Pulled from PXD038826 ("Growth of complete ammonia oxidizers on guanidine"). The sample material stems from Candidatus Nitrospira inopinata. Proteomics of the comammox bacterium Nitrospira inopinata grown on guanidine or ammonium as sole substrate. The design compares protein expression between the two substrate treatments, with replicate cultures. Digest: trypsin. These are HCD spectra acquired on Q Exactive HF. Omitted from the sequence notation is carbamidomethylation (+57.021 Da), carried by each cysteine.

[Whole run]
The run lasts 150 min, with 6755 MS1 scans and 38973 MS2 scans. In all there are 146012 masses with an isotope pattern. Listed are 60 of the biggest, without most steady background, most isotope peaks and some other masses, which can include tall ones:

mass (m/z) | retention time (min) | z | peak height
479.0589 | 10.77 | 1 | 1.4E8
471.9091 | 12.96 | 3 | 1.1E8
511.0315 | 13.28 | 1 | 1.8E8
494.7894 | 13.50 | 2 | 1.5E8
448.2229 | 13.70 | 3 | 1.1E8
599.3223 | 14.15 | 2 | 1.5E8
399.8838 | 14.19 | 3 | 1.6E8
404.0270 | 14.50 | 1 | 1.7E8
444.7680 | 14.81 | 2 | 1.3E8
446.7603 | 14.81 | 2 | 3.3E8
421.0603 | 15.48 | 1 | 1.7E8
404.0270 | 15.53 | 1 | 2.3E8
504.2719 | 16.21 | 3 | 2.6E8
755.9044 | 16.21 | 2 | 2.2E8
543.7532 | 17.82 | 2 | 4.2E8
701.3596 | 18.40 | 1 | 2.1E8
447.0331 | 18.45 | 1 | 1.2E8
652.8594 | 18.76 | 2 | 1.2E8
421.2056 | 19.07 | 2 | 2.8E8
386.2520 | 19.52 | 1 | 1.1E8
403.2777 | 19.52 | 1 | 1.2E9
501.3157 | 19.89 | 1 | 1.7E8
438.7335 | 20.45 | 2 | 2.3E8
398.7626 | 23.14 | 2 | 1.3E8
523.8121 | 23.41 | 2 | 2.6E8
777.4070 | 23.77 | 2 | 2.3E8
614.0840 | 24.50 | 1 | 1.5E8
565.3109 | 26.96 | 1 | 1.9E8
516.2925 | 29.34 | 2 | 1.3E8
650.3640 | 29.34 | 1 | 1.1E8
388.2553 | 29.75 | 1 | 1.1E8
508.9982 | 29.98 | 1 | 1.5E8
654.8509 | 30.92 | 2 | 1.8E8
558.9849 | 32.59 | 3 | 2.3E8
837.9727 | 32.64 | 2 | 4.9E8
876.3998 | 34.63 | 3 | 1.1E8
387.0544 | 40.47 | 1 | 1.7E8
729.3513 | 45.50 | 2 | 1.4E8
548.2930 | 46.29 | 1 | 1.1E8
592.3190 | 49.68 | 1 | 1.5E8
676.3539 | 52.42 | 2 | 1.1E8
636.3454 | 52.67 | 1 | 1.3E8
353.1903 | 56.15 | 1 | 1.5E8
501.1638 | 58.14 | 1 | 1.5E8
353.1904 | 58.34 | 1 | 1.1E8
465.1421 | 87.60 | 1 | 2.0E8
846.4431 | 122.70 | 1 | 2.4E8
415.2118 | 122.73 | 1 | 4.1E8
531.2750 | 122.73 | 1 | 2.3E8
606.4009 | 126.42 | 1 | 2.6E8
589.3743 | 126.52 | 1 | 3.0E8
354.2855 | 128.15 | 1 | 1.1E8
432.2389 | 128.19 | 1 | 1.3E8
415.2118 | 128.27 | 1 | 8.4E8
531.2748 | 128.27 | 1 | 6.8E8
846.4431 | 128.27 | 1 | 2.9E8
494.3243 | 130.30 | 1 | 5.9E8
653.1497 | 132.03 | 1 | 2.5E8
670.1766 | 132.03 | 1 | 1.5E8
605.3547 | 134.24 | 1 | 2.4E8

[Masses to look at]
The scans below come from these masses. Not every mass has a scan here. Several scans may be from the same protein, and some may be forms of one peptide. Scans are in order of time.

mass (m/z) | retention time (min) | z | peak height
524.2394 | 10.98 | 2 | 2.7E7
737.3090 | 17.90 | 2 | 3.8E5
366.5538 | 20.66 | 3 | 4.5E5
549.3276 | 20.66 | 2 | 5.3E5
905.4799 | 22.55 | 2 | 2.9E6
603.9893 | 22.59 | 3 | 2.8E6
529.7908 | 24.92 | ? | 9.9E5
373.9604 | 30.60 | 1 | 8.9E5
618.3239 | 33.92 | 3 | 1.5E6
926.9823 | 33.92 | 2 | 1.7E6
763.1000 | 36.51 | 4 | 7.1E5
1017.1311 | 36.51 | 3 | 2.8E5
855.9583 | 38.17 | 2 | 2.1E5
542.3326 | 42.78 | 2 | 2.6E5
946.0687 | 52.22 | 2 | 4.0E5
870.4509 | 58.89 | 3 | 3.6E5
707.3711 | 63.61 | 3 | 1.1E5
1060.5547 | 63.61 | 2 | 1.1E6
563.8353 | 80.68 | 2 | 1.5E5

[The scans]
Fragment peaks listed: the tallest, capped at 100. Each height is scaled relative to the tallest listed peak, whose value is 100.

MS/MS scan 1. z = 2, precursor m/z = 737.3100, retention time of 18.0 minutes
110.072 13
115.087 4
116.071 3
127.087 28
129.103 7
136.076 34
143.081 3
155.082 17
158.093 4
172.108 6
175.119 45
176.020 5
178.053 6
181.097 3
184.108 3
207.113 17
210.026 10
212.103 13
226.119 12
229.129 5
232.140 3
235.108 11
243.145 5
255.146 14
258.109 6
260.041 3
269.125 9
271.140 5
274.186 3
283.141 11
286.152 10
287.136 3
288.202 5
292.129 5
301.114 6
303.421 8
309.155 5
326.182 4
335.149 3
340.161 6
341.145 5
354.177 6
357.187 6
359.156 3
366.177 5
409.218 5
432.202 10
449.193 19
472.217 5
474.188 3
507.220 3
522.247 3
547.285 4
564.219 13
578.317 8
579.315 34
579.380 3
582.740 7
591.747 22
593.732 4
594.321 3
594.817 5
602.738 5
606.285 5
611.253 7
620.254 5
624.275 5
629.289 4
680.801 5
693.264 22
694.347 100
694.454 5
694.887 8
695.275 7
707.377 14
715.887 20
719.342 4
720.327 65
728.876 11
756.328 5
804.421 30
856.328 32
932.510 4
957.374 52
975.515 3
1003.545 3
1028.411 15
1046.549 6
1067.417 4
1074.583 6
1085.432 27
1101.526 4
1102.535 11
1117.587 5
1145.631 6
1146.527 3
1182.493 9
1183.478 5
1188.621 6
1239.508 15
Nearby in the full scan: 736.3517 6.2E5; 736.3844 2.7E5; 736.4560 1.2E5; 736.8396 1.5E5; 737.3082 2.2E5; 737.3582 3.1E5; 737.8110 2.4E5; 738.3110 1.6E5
Ion assignments: y1 +R (175.119); y2 +C (335.149); y3 +N (449.193); y4 +D (564.219); y5 +E (693.264); y6 +Y (856.328); y7 +T (957.374); y8 +A (1028.411); y9 +G (1085.432); y10 +P (1182.493); y10²⁺ (591.747); y11 +G (1239.508); y11²⁺ (620.254); b2 +YA (235.108); b3 +G (292.129); y1-NH3 (158.093); y9-H2O (1067.417); y10-H2O²⁺ (582.740); y11-H2O²⁺ (611.253); a2 (207.113); int. GPG (212.103); int. AGP (226.119); int. AGPG (283.141); Imm-Y (136.076)
Likeliest peptide: YAGPGATYEDNCR
Probability correct: 99%

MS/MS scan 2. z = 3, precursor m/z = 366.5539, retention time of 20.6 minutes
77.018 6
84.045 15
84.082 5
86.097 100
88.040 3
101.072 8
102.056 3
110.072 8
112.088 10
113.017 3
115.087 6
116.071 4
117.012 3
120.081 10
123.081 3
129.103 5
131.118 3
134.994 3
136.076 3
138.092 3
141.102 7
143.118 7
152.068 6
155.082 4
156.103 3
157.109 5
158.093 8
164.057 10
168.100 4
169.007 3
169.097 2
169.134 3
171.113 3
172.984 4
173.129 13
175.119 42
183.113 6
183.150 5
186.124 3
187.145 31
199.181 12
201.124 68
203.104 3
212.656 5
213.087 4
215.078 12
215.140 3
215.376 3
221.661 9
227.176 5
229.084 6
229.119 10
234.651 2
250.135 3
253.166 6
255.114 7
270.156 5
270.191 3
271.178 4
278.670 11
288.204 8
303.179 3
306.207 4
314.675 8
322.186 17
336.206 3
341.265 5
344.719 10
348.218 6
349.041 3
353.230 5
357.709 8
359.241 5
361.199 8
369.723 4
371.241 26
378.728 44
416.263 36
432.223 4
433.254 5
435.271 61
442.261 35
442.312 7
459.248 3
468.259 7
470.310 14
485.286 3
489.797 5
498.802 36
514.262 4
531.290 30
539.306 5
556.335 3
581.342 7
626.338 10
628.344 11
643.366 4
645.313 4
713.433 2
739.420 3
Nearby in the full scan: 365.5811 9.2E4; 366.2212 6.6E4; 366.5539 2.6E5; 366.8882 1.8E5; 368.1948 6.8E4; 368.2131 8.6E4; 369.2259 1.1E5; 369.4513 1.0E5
Ion assignments: y1 +R (175.119); y4 +PQR (556.335); y4²⁺ (278.670); y5 +S (643.366); y5²⁺ (322.186); y6²⁺ +L (378.728); y7²⁺ +I (435.271); b2 +DL (229.119); y1-H2O (157.109); y1-NH3 (158.093); y4-NH3 (539.306); y4-NH3²⁺ (270.156); y5-NH3 (626.338); y6-NH3 (739.420); y6-H2O²⁺ (369.723); a1 (88.040); a2 (201.124); int. LI-CO (199.181); int. LI (227.176); Imm-Q-NH3 (84.045); Imm-L/I (86.097); Imm-Q (101.072); Imm-R-NH3 (112.088)
Likeliest peptide: DLILSPQRR
Probability correct: 90%

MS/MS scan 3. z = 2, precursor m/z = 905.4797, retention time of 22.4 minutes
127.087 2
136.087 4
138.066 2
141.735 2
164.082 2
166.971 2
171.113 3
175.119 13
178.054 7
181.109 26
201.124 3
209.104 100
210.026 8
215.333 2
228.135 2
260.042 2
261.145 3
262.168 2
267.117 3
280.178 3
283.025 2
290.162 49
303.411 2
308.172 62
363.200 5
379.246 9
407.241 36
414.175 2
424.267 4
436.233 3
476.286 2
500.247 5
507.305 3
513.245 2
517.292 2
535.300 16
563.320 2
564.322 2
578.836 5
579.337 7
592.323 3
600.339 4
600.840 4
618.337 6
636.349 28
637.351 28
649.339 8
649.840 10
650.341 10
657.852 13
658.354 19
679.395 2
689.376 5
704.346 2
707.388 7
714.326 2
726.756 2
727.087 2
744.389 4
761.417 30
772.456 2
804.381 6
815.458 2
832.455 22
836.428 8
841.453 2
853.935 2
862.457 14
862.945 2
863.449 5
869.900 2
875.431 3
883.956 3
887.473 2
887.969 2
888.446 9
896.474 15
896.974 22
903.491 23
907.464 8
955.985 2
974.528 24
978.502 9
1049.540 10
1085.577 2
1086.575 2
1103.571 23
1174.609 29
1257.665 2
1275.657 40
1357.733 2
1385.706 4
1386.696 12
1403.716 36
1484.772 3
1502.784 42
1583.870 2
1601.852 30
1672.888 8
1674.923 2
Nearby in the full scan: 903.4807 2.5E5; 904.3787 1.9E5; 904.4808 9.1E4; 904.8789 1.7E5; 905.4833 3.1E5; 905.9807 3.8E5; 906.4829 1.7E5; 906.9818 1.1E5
Ion assignments: y1 +R (175.119); y3 +ST (363.200); y4 +L (476.286); y5 +S (563.320); y7 +PT (761.417); y8 +A (832.455); y9 +A (903.491); y10 +A (974.528); y11 +E (1103.571); y12 +A (1174.609); y13 +T (1275.657); y14 +Q (1403.716); y15 +V (1502.784); y16 +V (1601.852); y17 +A (1672.888); b2 +HA (209.104); b3 +V (308.172); b4 +V (407.241); b5 +Q (535.300); b6 +T (636.349); b7 +A (707.388); b8 +E (836.428); b9 +A (907.464); b10 +A (978.502); b11 +A (1049.540); y7-NH3 (744.389); y14-H2O (1385.706); y14-NH3 (1386.696); y15-H2O (1484.772); b3-H2O (290.162); b5-H2O (517.292); b6-H2O (618.337); b7-H2O (689.376); a2 (181.109); a3 (280.178); a4 (379.246); a5 (507.305); precursor-H2O²⁺ (896.474); int. AV (171.113); int. SL (201.124); int. VQ (228.135); precursor-H2O²⁺ M+1 (896.974)
Likeliest peptide: HAVVQTAEAAAPTSLSTR
Probability correct: 99%

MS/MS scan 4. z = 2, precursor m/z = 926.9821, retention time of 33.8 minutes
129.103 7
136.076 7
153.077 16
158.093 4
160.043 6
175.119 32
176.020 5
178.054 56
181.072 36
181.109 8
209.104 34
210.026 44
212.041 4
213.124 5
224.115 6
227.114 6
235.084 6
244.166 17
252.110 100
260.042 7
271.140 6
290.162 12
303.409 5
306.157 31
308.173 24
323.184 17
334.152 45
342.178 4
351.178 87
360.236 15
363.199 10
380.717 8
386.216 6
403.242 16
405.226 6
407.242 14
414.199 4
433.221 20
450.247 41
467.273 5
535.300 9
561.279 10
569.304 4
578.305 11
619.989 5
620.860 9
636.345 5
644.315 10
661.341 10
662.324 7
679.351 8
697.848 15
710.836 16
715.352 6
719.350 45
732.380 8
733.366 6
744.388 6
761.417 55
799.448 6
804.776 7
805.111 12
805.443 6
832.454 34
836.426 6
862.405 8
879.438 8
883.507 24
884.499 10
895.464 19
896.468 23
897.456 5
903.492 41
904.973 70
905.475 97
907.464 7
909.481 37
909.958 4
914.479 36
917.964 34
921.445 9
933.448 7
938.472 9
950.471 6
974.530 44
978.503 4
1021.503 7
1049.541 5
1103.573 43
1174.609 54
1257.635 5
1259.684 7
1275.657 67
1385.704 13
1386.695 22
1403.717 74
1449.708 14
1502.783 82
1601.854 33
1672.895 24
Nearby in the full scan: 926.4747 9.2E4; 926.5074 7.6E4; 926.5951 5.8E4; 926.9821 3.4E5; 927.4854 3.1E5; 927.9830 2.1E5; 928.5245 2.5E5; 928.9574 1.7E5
Relative to scan 3, the neutral mass is about 43.00 Da heavier. Shared peaks include that scan's y10, y11, y12, y13, y14, y15, y16 and y17. Shifted by that mass: scan 3's b2 to 252.110, b3 to 351.178, b4 to 450.247, b5 to 578.305, b6 to 679.351.
Ion assignments: y1 +R (175.119); y3 +ST (363.199); y7 (761.417); y8 +A (832.454); y9 +A (903.492); y10 +A (974.530); y11 +E (1103.573); y12 +A (1174.609); y13 +T (1275.657); y14 +Q (1403.717); y15 +V (1502.783); y16 +V (1601.854); y17 +A (1672.895); b1 +[+43.0058]-H (181.072); b2 +A (252.110); b3 +V (351.178); b4 +V (450.247); b5 +Q (578.305); b6 +T (679.351); b8 +AE (879.438); b9 +A (950.471); b10 +A (1021.503); y1-NH3 (158.093); y7-NH3 (744.388); y14-H2O (1385.704); y14-NH3 (1386.695); b5-NH3 (561.279); b6-H2O (661.341); b6-NH3 (662.324); b7-H2O (732.380); b7-NH3 (733.366); b8-NH3 (862.405); b9-NH3 (933.448); a1 (153.077); a2 (224.115); a3 (323.184)
Likeliest peptide: [+43.0058]-HAVVQTAEAAAPTSLSTR
Probability correct: 90%

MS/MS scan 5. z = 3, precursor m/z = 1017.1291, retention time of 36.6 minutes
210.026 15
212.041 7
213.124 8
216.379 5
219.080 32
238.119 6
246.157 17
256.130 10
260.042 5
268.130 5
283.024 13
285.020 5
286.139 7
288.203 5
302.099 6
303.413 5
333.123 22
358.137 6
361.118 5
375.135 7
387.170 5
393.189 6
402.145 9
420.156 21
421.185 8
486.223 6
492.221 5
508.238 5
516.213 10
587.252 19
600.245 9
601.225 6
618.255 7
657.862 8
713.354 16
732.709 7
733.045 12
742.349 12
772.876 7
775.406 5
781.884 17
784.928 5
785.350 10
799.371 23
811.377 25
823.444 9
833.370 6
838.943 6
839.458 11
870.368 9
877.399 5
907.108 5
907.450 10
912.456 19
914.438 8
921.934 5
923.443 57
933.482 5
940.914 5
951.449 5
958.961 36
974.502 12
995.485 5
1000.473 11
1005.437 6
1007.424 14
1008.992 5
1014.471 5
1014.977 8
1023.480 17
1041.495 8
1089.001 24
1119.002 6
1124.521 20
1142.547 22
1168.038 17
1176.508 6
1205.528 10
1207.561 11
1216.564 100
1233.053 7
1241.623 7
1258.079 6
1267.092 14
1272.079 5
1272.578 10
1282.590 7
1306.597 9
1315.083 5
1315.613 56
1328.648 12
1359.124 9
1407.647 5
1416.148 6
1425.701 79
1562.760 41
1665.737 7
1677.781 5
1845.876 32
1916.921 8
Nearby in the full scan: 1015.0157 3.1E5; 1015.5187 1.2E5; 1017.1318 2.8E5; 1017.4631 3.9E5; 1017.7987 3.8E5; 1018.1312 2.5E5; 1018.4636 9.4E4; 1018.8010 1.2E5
Ion assignments: y2 +AR (246.157); y4 +MM (508.238); y6 +PH (742.349); y7 +G (799.371); y8 +L (912.456); y9 +E (1041.495); y10 +T (1142.547); y11 +V (1241.623); y12 +S (1328.648); y13 +P (1425.701); y13²⁺ (713.354); y14 +H (1562.760); y14²⁺ (781.884); y15 +D (1677.781); y17 +PA (1845.876); y17²⁺ (923.443); y18 +A (1916.921); y18²⁺ (958.961); y19²⁺ +E (1023.480); y20²⁺ +M (1089.001); y21²⁺ +A (1124.521); y22²⁺ +S (1168.038); y23²⁺ +P (1216.564); y24²⁺ +T (1267.092); y25²⁺ +P (1315.613); y26²⁺ +S (1359.124); y27²⁺ +N (1416.148); b2 +SM (219.080); b3 +N (333.123); b4 +S (420.156); b6 +PT (618.255); y14-H2O²⁺ (772.876); y17-H2O²⁺ (914.438); y19-H2O²⁺ (1014.471); y19-NH3²⁺ (1014.977); y23-H2O²⁺ (1207.561); y24-H2O²⁺ (1258.079); y25-H2O²⁺ (1306.597); y27-NH3²⁺ (1407.647); b4-H2O (402.145); b6-H2O (600.245); b6-NH3 (601.225); int. PSA-H2O (238.119); int. PSA (256.130); int. SPT-H2O (268.130); int. SPT (286.139); int. PSAM (387.170); int. PADH (421.185); int. PSAME (516.213); int. PSAMEA (587.252)
Likeliest peptide: SMNSPTPSAMEAPADHPSVTELGPHMMAR
Probability correct: 99%

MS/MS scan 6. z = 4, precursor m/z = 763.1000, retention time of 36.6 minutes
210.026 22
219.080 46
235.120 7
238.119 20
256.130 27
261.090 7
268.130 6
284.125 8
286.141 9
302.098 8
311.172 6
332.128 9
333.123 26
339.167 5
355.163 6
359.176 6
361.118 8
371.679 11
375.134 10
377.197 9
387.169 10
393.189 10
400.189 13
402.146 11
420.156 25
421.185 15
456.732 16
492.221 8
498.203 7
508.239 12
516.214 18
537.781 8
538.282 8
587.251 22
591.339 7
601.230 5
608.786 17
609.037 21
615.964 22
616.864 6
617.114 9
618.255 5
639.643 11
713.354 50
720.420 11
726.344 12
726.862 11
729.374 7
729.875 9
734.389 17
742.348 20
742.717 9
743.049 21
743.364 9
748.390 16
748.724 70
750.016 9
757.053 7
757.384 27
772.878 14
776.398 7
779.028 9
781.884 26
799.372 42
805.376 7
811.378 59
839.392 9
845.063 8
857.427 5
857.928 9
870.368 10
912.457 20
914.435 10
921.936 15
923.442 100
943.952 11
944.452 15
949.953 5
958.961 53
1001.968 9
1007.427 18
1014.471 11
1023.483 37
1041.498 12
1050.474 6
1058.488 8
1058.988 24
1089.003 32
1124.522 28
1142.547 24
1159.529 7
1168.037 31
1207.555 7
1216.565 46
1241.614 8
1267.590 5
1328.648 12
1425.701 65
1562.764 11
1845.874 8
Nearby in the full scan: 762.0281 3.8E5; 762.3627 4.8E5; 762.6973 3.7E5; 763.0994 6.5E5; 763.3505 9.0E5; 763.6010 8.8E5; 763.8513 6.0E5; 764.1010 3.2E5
Same neutral mass as scan 5, in a different charge state and at about the same time. Recurring here: that scan's y17, y17²⁺, y18²⁺, y19²⁺, y20²⁺, y21²⁺, y22²⁺ and y23²⁺.
Ion assignments: y3 +MAR (377.197); y4 +M (508.239); y6 +PH (742.348); y6²⁺ (371.679); y7 +G (799.372); y7²⁺ (400.189); y8 +L (912.457); y8²⁺ (456.732); y9 +E (1041.498); y10 +T (1142.547); y11 +V (1241.614); y12 +S (1328.648); y13 +P (1425.701); y13²⁺ (713.354); y14 +H (1562.764); y14²⁺ (781.884); y15²⁺ +D (839.392); y17 +PA (1845.874); y17²⁺ (923.442); y17³⁺ (615.964); y18²⁺ +A (958.961); y18³⁺ (639.643); y19²⁺ +E (1023.483); y20²⁺ +M (1089.003); y20³⁺ (726.344); y21²⁺ +A (1124.522); y21³⁺ (750.016); y22²⁺ +S (1168.037); y22³⁺ (779.028); y23²⁺ +P (1216.565); y23³⁺ (811.378); y24³⁺ +T (845.063); b2 +SM (219.080); b3 +N (333.123); b4 +S (420.156); b6 +PT (618.255); y14-H2O²⁺ (772.878); y17-H2O²⁺ (914.435); y18-H2O²⁺ (949.953); y19-H2O²⁺ (1014.471); y22-NH3²⁺ (1159.529); y23-H2O²⁺ (1207.555); b4-H2O (402.146); b6-NH3 (601.230); int. HP (235.120); int. PSA-H2O (238.119); int. PSA (256.130); int. ME (261.090); int. SPT-H2O (268.130); int. PAD (284.125); int. SPT (286.141); int. AME (332.128); int. APAD (355.163); int. PSAM (387.169); int. PADH (421.185); int. PSAME (516.214); int. PSAMEA (587.251)
Likeliest peptide: SMNSPTPSAMEAPADHPSVTELGPHMMAR
Probability correct: 99%

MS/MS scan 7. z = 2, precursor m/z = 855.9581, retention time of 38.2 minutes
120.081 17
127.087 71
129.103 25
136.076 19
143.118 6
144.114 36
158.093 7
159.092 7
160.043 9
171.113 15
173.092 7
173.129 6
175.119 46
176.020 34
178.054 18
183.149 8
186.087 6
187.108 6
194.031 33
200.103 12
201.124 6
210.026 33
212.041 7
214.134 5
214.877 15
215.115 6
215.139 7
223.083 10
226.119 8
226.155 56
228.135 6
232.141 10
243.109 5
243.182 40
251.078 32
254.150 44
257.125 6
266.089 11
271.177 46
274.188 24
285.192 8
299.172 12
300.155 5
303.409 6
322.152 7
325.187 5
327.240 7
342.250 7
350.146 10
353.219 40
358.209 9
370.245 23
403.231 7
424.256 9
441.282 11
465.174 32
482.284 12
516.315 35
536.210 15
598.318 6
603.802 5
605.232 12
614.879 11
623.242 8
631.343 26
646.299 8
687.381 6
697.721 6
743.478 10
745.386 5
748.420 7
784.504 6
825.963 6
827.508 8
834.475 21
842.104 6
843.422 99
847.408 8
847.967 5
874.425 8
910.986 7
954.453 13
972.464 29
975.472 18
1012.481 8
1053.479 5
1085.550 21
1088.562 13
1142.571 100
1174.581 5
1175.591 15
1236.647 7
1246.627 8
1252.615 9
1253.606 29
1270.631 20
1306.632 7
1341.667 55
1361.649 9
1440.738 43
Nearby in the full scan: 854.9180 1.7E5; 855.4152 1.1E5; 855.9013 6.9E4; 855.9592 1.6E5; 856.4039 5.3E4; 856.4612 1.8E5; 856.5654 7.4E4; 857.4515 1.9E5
Ion assignments: y1 +R (175.119); y2 +V (274.188); y3 +E (403.231); y4 +I (516.315); y5 +D (631.343); y7 +PD (843.422); y8 +E (972.464); y9 +L (1085.550); y10 +G (1142.571); y11 +Q (1270.631); y12 +A (1341.667); y13 +V (1440.738); b2 +K[+43.0058]V (271.177); b3 +V (370.245); b4 +A (441.282); y1-NH3 (158.093); y8-H2O (954.453); y11-H2O (1252.615); y11-NH3 (1253.606); b2-NH3 (254.150); b3-NH3 (353.219); b4-NH3 (424.256); a1 (144.114); a2 (243.182); a3 (342.250); int. VA-CO (143.118); int. VA (171.113); int. QG (186.087); int. AQ (200.103); int. AQG (257.125); int. VAQ (299.172); int. GLE (300.155)
Likeliest peptide: K[+43.0058]VVAQGLEPDDIEVR
Probability correct: 90%

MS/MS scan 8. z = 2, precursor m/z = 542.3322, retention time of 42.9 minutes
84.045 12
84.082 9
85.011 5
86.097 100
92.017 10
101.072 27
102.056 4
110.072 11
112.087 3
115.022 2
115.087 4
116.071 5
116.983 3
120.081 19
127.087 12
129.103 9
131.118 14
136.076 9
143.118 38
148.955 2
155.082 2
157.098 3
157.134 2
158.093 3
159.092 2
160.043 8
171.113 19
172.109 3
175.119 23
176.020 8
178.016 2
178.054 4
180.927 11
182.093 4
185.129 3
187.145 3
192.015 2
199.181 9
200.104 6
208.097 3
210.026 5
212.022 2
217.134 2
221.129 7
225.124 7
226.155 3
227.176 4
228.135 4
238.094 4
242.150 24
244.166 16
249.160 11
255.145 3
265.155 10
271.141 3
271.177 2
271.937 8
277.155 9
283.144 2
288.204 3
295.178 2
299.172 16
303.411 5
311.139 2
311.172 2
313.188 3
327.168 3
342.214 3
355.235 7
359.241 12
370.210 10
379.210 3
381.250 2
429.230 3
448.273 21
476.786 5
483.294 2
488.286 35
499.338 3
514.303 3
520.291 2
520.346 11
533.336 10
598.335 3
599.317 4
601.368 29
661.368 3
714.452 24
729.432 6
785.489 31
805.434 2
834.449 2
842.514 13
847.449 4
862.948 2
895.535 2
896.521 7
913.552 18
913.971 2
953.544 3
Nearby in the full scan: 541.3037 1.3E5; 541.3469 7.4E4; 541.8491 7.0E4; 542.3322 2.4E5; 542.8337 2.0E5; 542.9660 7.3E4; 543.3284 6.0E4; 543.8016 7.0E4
Ion assignments: y1 +R (175.119); y2 +L (288.204); y3 +A (359.241); y4 +E (488.286); y5 +I (601.368); y6 +L (714.452); y7 +A (785.489); y8 +Q (913.552); b2 +AV (171.113); b3 +Q (299.172); b4 +A (370.210); b5 +L (483.294); y1-NH3 (158.093); y3-NH3 (342.214); y8-H2O (895.535); y8-NH3 (896.521); y8-H2O²⁺ (448.273); a2 (143.118); a3 (271.177); int. AL-CO (157.134); int. QA-CO (172.109); int. AL (185.129); int. LI-CO (199.181); int. QA (200.104); int. LI (227.176); int. VQ (228.135); int. QAL (313.188); Imm-E-H2O (84.045); Imm-L/I (86.097); Imm-Q (101.072); Imm-E (102.056); Imm-R-NH3 (112.087)
Likeliest peptide: AVQALIEALR
Probability correct: 99%

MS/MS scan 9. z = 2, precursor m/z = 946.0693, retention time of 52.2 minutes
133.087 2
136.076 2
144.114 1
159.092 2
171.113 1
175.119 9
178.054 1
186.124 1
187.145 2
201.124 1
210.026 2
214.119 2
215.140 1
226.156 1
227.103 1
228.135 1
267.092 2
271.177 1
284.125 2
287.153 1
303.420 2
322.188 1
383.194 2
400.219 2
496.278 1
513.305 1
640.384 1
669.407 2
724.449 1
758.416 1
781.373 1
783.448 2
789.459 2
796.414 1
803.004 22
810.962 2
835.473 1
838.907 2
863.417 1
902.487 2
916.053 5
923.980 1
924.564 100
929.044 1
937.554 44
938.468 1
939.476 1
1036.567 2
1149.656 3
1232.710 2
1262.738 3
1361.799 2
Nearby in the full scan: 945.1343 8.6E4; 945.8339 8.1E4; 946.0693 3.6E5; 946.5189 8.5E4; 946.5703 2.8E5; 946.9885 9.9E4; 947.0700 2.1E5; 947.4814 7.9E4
Ion assignments: y1 +R (175.119); y6 (669.407); y7 +N (783.448); y11²⁺ (640.384); y14²⁺ +LLV (803.004); b3 +K[+43.0058]DL (400.219); b4 +L (513.305); y9-NH3 (1036.567); y10-NH3 (1149.656); y11-NH3 (1262.738); y12-NH3 (1361.799); b3-NH3 (383.194); b4-NH3 (496.278); a1 (144.114); precursor-NH3²⁺ (937.554)
Likeliest peptide: K[+43.0058]DLLVILNRNPLNVAR
Probability correct: 25%
Other candidates: [+43.0058]-KDLLVILNRNPLNVAR [15%]; anything else [60%]
The fragments leave the site open.

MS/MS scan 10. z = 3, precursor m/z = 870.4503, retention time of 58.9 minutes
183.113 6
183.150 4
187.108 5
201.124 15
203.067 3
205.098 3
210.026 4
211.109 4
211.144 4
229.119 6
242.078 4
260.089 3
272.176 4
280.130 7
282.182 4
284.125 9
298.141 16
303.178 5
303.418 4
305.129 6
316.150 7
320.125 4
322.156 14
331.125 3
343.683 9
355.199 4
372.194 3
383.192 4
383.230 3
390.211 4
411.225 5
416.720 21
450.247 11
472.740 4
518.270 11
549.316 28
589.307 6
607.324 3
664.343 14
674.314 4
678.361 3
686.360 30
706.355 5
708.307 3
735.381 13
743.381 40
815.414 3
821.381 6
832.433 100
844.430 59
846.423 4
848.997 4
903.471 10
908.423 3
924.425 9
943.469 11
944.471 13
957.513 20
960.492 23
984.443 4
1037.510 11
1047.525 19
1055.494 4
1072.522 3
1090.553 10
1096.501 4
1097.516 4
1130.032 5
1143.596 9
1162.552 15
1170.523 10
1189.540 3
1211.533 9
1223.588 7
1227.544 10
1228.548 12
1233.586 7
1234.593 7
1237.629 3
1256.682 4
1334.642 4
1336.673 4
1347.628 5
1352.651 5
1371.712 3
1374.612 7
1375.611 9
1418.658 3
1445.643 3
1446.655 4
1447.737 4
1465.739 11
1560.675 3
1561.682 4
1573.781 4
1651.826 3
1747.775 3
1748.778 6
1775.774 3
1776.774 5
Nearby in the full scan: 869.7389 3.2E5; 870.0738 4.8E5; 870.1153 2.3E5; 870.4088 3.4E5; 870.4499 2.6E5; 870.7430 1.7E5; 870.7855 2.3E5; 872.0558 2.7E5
Ion assignments: y4 (390.211); y6 +GA (518.270); y7 +A (589.307); y8 +P (686.360); y8²⁺ (343.683); y9 +G (743.381); y9²⁺ (372.194); y10 +T (844.430); y11 +I (957.513); y12 +W (1143.596); y13 +L (1256.682); y14 +D (1371.712); y16 +AM (1573.781); y22²⁺ (1090.553); b2 +EV (229.119); b3 +S (316.150); b12 (1237.629); b13 +D (1352.651); b14 +L (1465.739); b15 +W (1651.826); b2-H2O (211.109); b3-H2O (298.141); b4-H2O (411.225); b13-H2O (1334.642); b14-H2O (1447.737); a2 (201.124); int. PLA (282.182); int. PLAT (383.230); int. PLATSH (607.324)
Likeliest peptide: EVSLPLATSHAMDLWITGPAGAGSAR selected as M+1
Probability correct: 99%

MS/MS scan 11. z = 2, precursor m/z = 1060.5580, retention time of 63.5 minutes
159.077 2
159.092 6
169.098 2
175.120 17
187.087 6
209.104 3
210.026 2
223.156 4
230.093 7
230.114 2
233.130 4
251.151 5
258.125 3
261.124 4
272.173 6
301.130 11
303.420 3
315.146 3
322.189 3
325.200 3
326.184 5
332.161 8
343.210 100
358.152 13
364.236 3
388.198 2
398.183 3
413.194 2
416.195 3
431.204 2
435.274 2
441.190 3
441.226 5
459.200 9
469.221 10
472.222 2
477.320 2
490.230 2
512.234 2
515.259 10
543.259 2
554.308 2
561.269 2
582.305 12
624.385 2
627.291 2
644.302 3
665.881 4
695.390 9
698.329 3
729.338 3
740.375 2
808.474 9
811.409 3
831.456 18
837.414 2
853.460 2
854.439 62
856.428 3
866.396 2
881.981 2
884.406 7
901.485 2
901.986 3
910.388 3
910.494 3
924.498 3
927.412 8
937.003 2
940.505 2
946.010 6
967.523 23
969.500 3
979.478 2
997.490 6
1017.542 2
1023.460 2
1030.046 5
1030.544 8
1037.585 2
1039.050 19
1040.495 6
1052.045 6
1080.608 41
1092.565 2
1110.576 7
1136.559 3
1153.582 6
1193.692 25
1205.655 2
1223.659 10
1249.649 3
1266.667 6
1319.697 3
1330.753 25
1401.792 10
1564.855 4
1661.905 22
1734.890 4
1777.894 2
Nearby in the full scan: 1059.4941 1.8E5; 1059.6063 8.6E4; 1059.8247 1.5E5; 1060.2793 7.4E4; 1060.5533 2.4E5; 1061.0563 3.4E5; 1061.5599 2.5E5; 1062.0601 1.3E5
Ion assignments: y1 +R (175.120); y3 +PA (343.210); y5 +GD (515.259); y6 +E (644.302); y8 +PI (854.439); y9 +I (967.523); y10 +I (1080.608); y11 +I (1193.692); y12 +H (1330.753); y12²⁺ (665.881); y13 +A (1401.792); y14 +Y (1564.855); y15 +P (1661.905); y15²⁺ (831.456); y16²⁺ +T (881.981); y17²⁺ +G (910.494); y18²⁺ +A (946.010); b1 +[+43.0058]-W (230.093); b2 +A (301.130); b3 +G (358.152); b4 +T (459.200); b8 (927.412); b9 +I (1040.495); b10 +I (1153.582); b11 +I (1266.667); b16 (1777.894); y3-H2O (325.200); y3-NH3 (326.184); y8-NH3 (837.414); y17-H2O²⁺ (901.485); y17-NH3²⁺ (901.986); y18-H2O²⁺ (937.003); b4-H2O (441.190); a4 (431.204); precursor-NH3²⁺ (1052.045); int. GT (159.077); int. PA (169.098); int. AH (209.104); int. HI-CO (223.156); int. AGT (230.114); int. PY-CO (233.130); int. HI (251.151); int. PY (261.124); int. AHI (322.189); int. PYA (332.161); int. HII (364.236); int. AHII (435.274); int. PYAH (469.221); int. HIII (477.320); int. PIEGD (512.234); int. PYAHI (582.305); int. PYAHII (695.390); Imm-W (159.092)
Likeliest peptide: [+43.0058]-WAGTPYAHIIIPIEGDPAR
Probability correct: 85%
Other candidates: anything else [15%]

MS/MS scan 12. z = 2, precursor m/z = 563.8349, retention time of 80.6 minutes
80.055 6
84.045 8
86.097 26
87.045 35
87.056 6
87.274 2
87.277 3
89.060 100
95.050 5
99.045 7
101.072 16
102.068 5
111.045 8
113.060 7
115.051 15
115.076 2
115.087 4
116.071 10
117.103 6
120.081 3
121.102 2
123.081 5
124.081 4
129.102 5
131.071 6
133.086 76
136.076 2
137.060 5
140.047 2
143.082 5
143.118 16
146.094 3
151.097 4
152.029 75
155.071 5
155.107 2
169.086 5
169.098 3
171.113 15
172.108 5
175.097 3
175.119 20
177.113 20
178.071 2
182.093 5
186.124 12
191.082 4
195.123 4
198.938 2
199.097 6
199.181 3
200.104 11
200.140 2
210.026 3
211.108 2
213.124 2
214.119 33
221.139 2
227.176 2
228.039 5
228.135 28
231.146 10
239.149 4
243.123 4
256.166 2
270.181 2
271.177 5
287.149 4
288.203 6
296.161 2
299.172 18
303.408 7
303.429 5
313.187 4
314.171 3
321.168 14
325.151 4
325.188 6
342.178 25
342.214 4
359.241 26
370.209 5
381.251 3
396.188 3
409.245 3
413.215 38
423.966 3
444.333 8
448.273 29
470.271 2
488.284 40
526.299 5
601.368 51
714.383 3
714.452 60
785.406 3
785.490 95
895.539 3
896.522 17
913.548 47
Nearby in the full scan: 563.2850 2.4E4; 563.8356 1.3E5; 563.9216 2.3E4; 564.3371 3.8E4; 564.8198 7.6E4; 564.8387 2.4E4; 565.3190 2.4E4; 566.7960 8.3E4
Against scan 8, the neutral mass is about 43.01 Da heavier. Recurring here: that scan's y1, y2, y3, y4, y5, y6, y7 and y8. Moved by the same mass: that scan's b2 to 214.119, b3 to 342.178, b4 to 413.215, b5 to 526.299.
Ion assignments: y1 +R (175.119); y2 +L (288.203); y3 +A (359.241); y4 +E (488.284); y5 +I (601.368); y6 +L (714.452); y7 +A (785.490); y8 +Q (913.548); b1 +[+43.0058]-A (115.051); b2 +V (214.119); b3 +Q (342.178); b4 +A (413.215); b5 +L (526.299); y2-NH3 (271.177); y3-NH3 (342.214); y4-H2O (470.271); y8-H2O (895.539); y8-NH3 (896.522); y8-H2O²⁺ (448.273); b3-NH3 (325.151); b4-NH3 (396.188); a1 (87.056); a2 (186.124); int. QA-CO (172.108); int. LI-CO (199.181); int. QA (200.104); int. VQ-CO (200.140); int. LI (227.176); int. VQ (228.135); int. IEA-H2O (296.161); int. VQA (299.172); int. QAL (313.187); int. IEA (314.171); Imm-E-H2O (84.045); Imm-L/I (86.097); Imm-Q (101.072)
Likeliest peptide: [+43.0058]-AVQALIEALR
Probability correct: 85%
Other candidates: anything else [15%]

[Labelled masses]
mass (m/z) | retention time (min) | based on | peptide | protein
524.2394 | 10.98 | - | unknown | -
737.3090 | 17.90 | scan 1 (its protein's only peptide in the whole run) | YAGPGATYEDNCR | dITP/XTP pyrophosphatase (A0A0S4KXQ9) (rests on one peptide)
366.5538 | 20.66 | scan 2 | DLILSPQRR | CBS domain-containing protein (A0A0S4KUY0)
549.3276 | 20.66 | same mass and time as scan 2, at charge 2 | DLILSPQRR | CBS domain-containing protein (A0A0S4KUY0)
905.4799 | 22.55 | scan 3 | HAVVQTAEAAAPTSLSTR | Uncharacterized protein (A0A0S4KUT4)
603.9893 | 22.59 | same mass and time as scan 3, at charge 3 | HAVVQTAEAAAPTSLSTR | Uncharacterized protein (A0A0S4KUT4)
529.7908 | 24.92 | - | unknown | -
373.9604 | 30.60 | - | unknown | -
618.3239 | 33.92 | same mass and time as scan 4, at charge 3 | [+43.0058]-HAVVQTAEAAAPTSLSTR | Uncharacterized protein (A0A0S4KUT4)
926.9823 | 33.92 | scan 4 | [+43.0058]-HAVVQTAEAAAPTSLSTR | Uncharacterized protein (A0A0S4KUT4)
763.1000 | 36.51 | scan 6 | SMNSPTPSAMEAPADHPSVTELGPHMMAR | Uncharacterized protein (A0A0S4KUT4)
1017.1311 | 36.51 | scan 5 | SMNSPTPSAMEAPADHPSVTELGPHMMAR | Uncharacterized protein (A0A0S4KUT4)
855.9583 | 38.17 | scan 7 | K[+43.0058]VVAQGLEPDDIEVR | CBS domain-containing protein (A0A0S4KUY0)
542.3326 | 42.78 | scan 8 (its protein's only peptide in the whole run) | AVQALIEALR | HEAT repeat domain-containing protein (A0A0S4KP37) (rests on one peptide)
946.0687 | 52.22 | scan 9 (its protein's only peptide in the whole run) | K[+43.0058]DLLVILNRNPLNVAR (only a guess) | Lipoprotein LpqB beta-propeller domain-containing protein (A0A0S4KUX4), if the peptide is right (rests on one peptide)
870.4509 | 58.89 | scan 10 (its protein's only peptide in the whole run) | EVSLPLATSHAMDLWITGPAGAGSAR selected as M+1 | Lipoprotein LpqB beta-propeller domain-containing protein (A0A0S4KUX4) (rests on one peptide)
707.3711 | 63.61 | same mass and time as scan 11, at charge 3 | [+43.0058]-WAGTPYAHIIIPIEGDPAR | Uncharacterized protein (A0A0S4KUT4)
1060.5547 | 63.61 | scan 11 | [+43.0058]-WAGTPYAHIIIPIEGDPAR | Uncharacterized protein (A0A0S4KUT4)
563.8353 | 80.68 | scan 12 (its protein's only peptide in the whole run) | [+43.0058]-AVQALIEALR | HEAT repeat domain-containing protein (A0A0S4KP37) (rests on one peptide)

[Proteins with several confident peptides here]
- Scans 2 and 7: 2 peptides of CBS domain-containing protein (NITINOP_0482, A0A0S4KUY0, Candidatus Nitrospira). These scans cover residues 62-76 and 123-131 of its 247 residues.
- Scans 3, 4, 5, 6 and 11: 3 peptides of Uncharacterized protein (NITINOP_2097, A0A0S4KUT4, Candidatus Nitrospira). These scans cover residues 42-59, 127-155 and 178-196 of its 196 residues.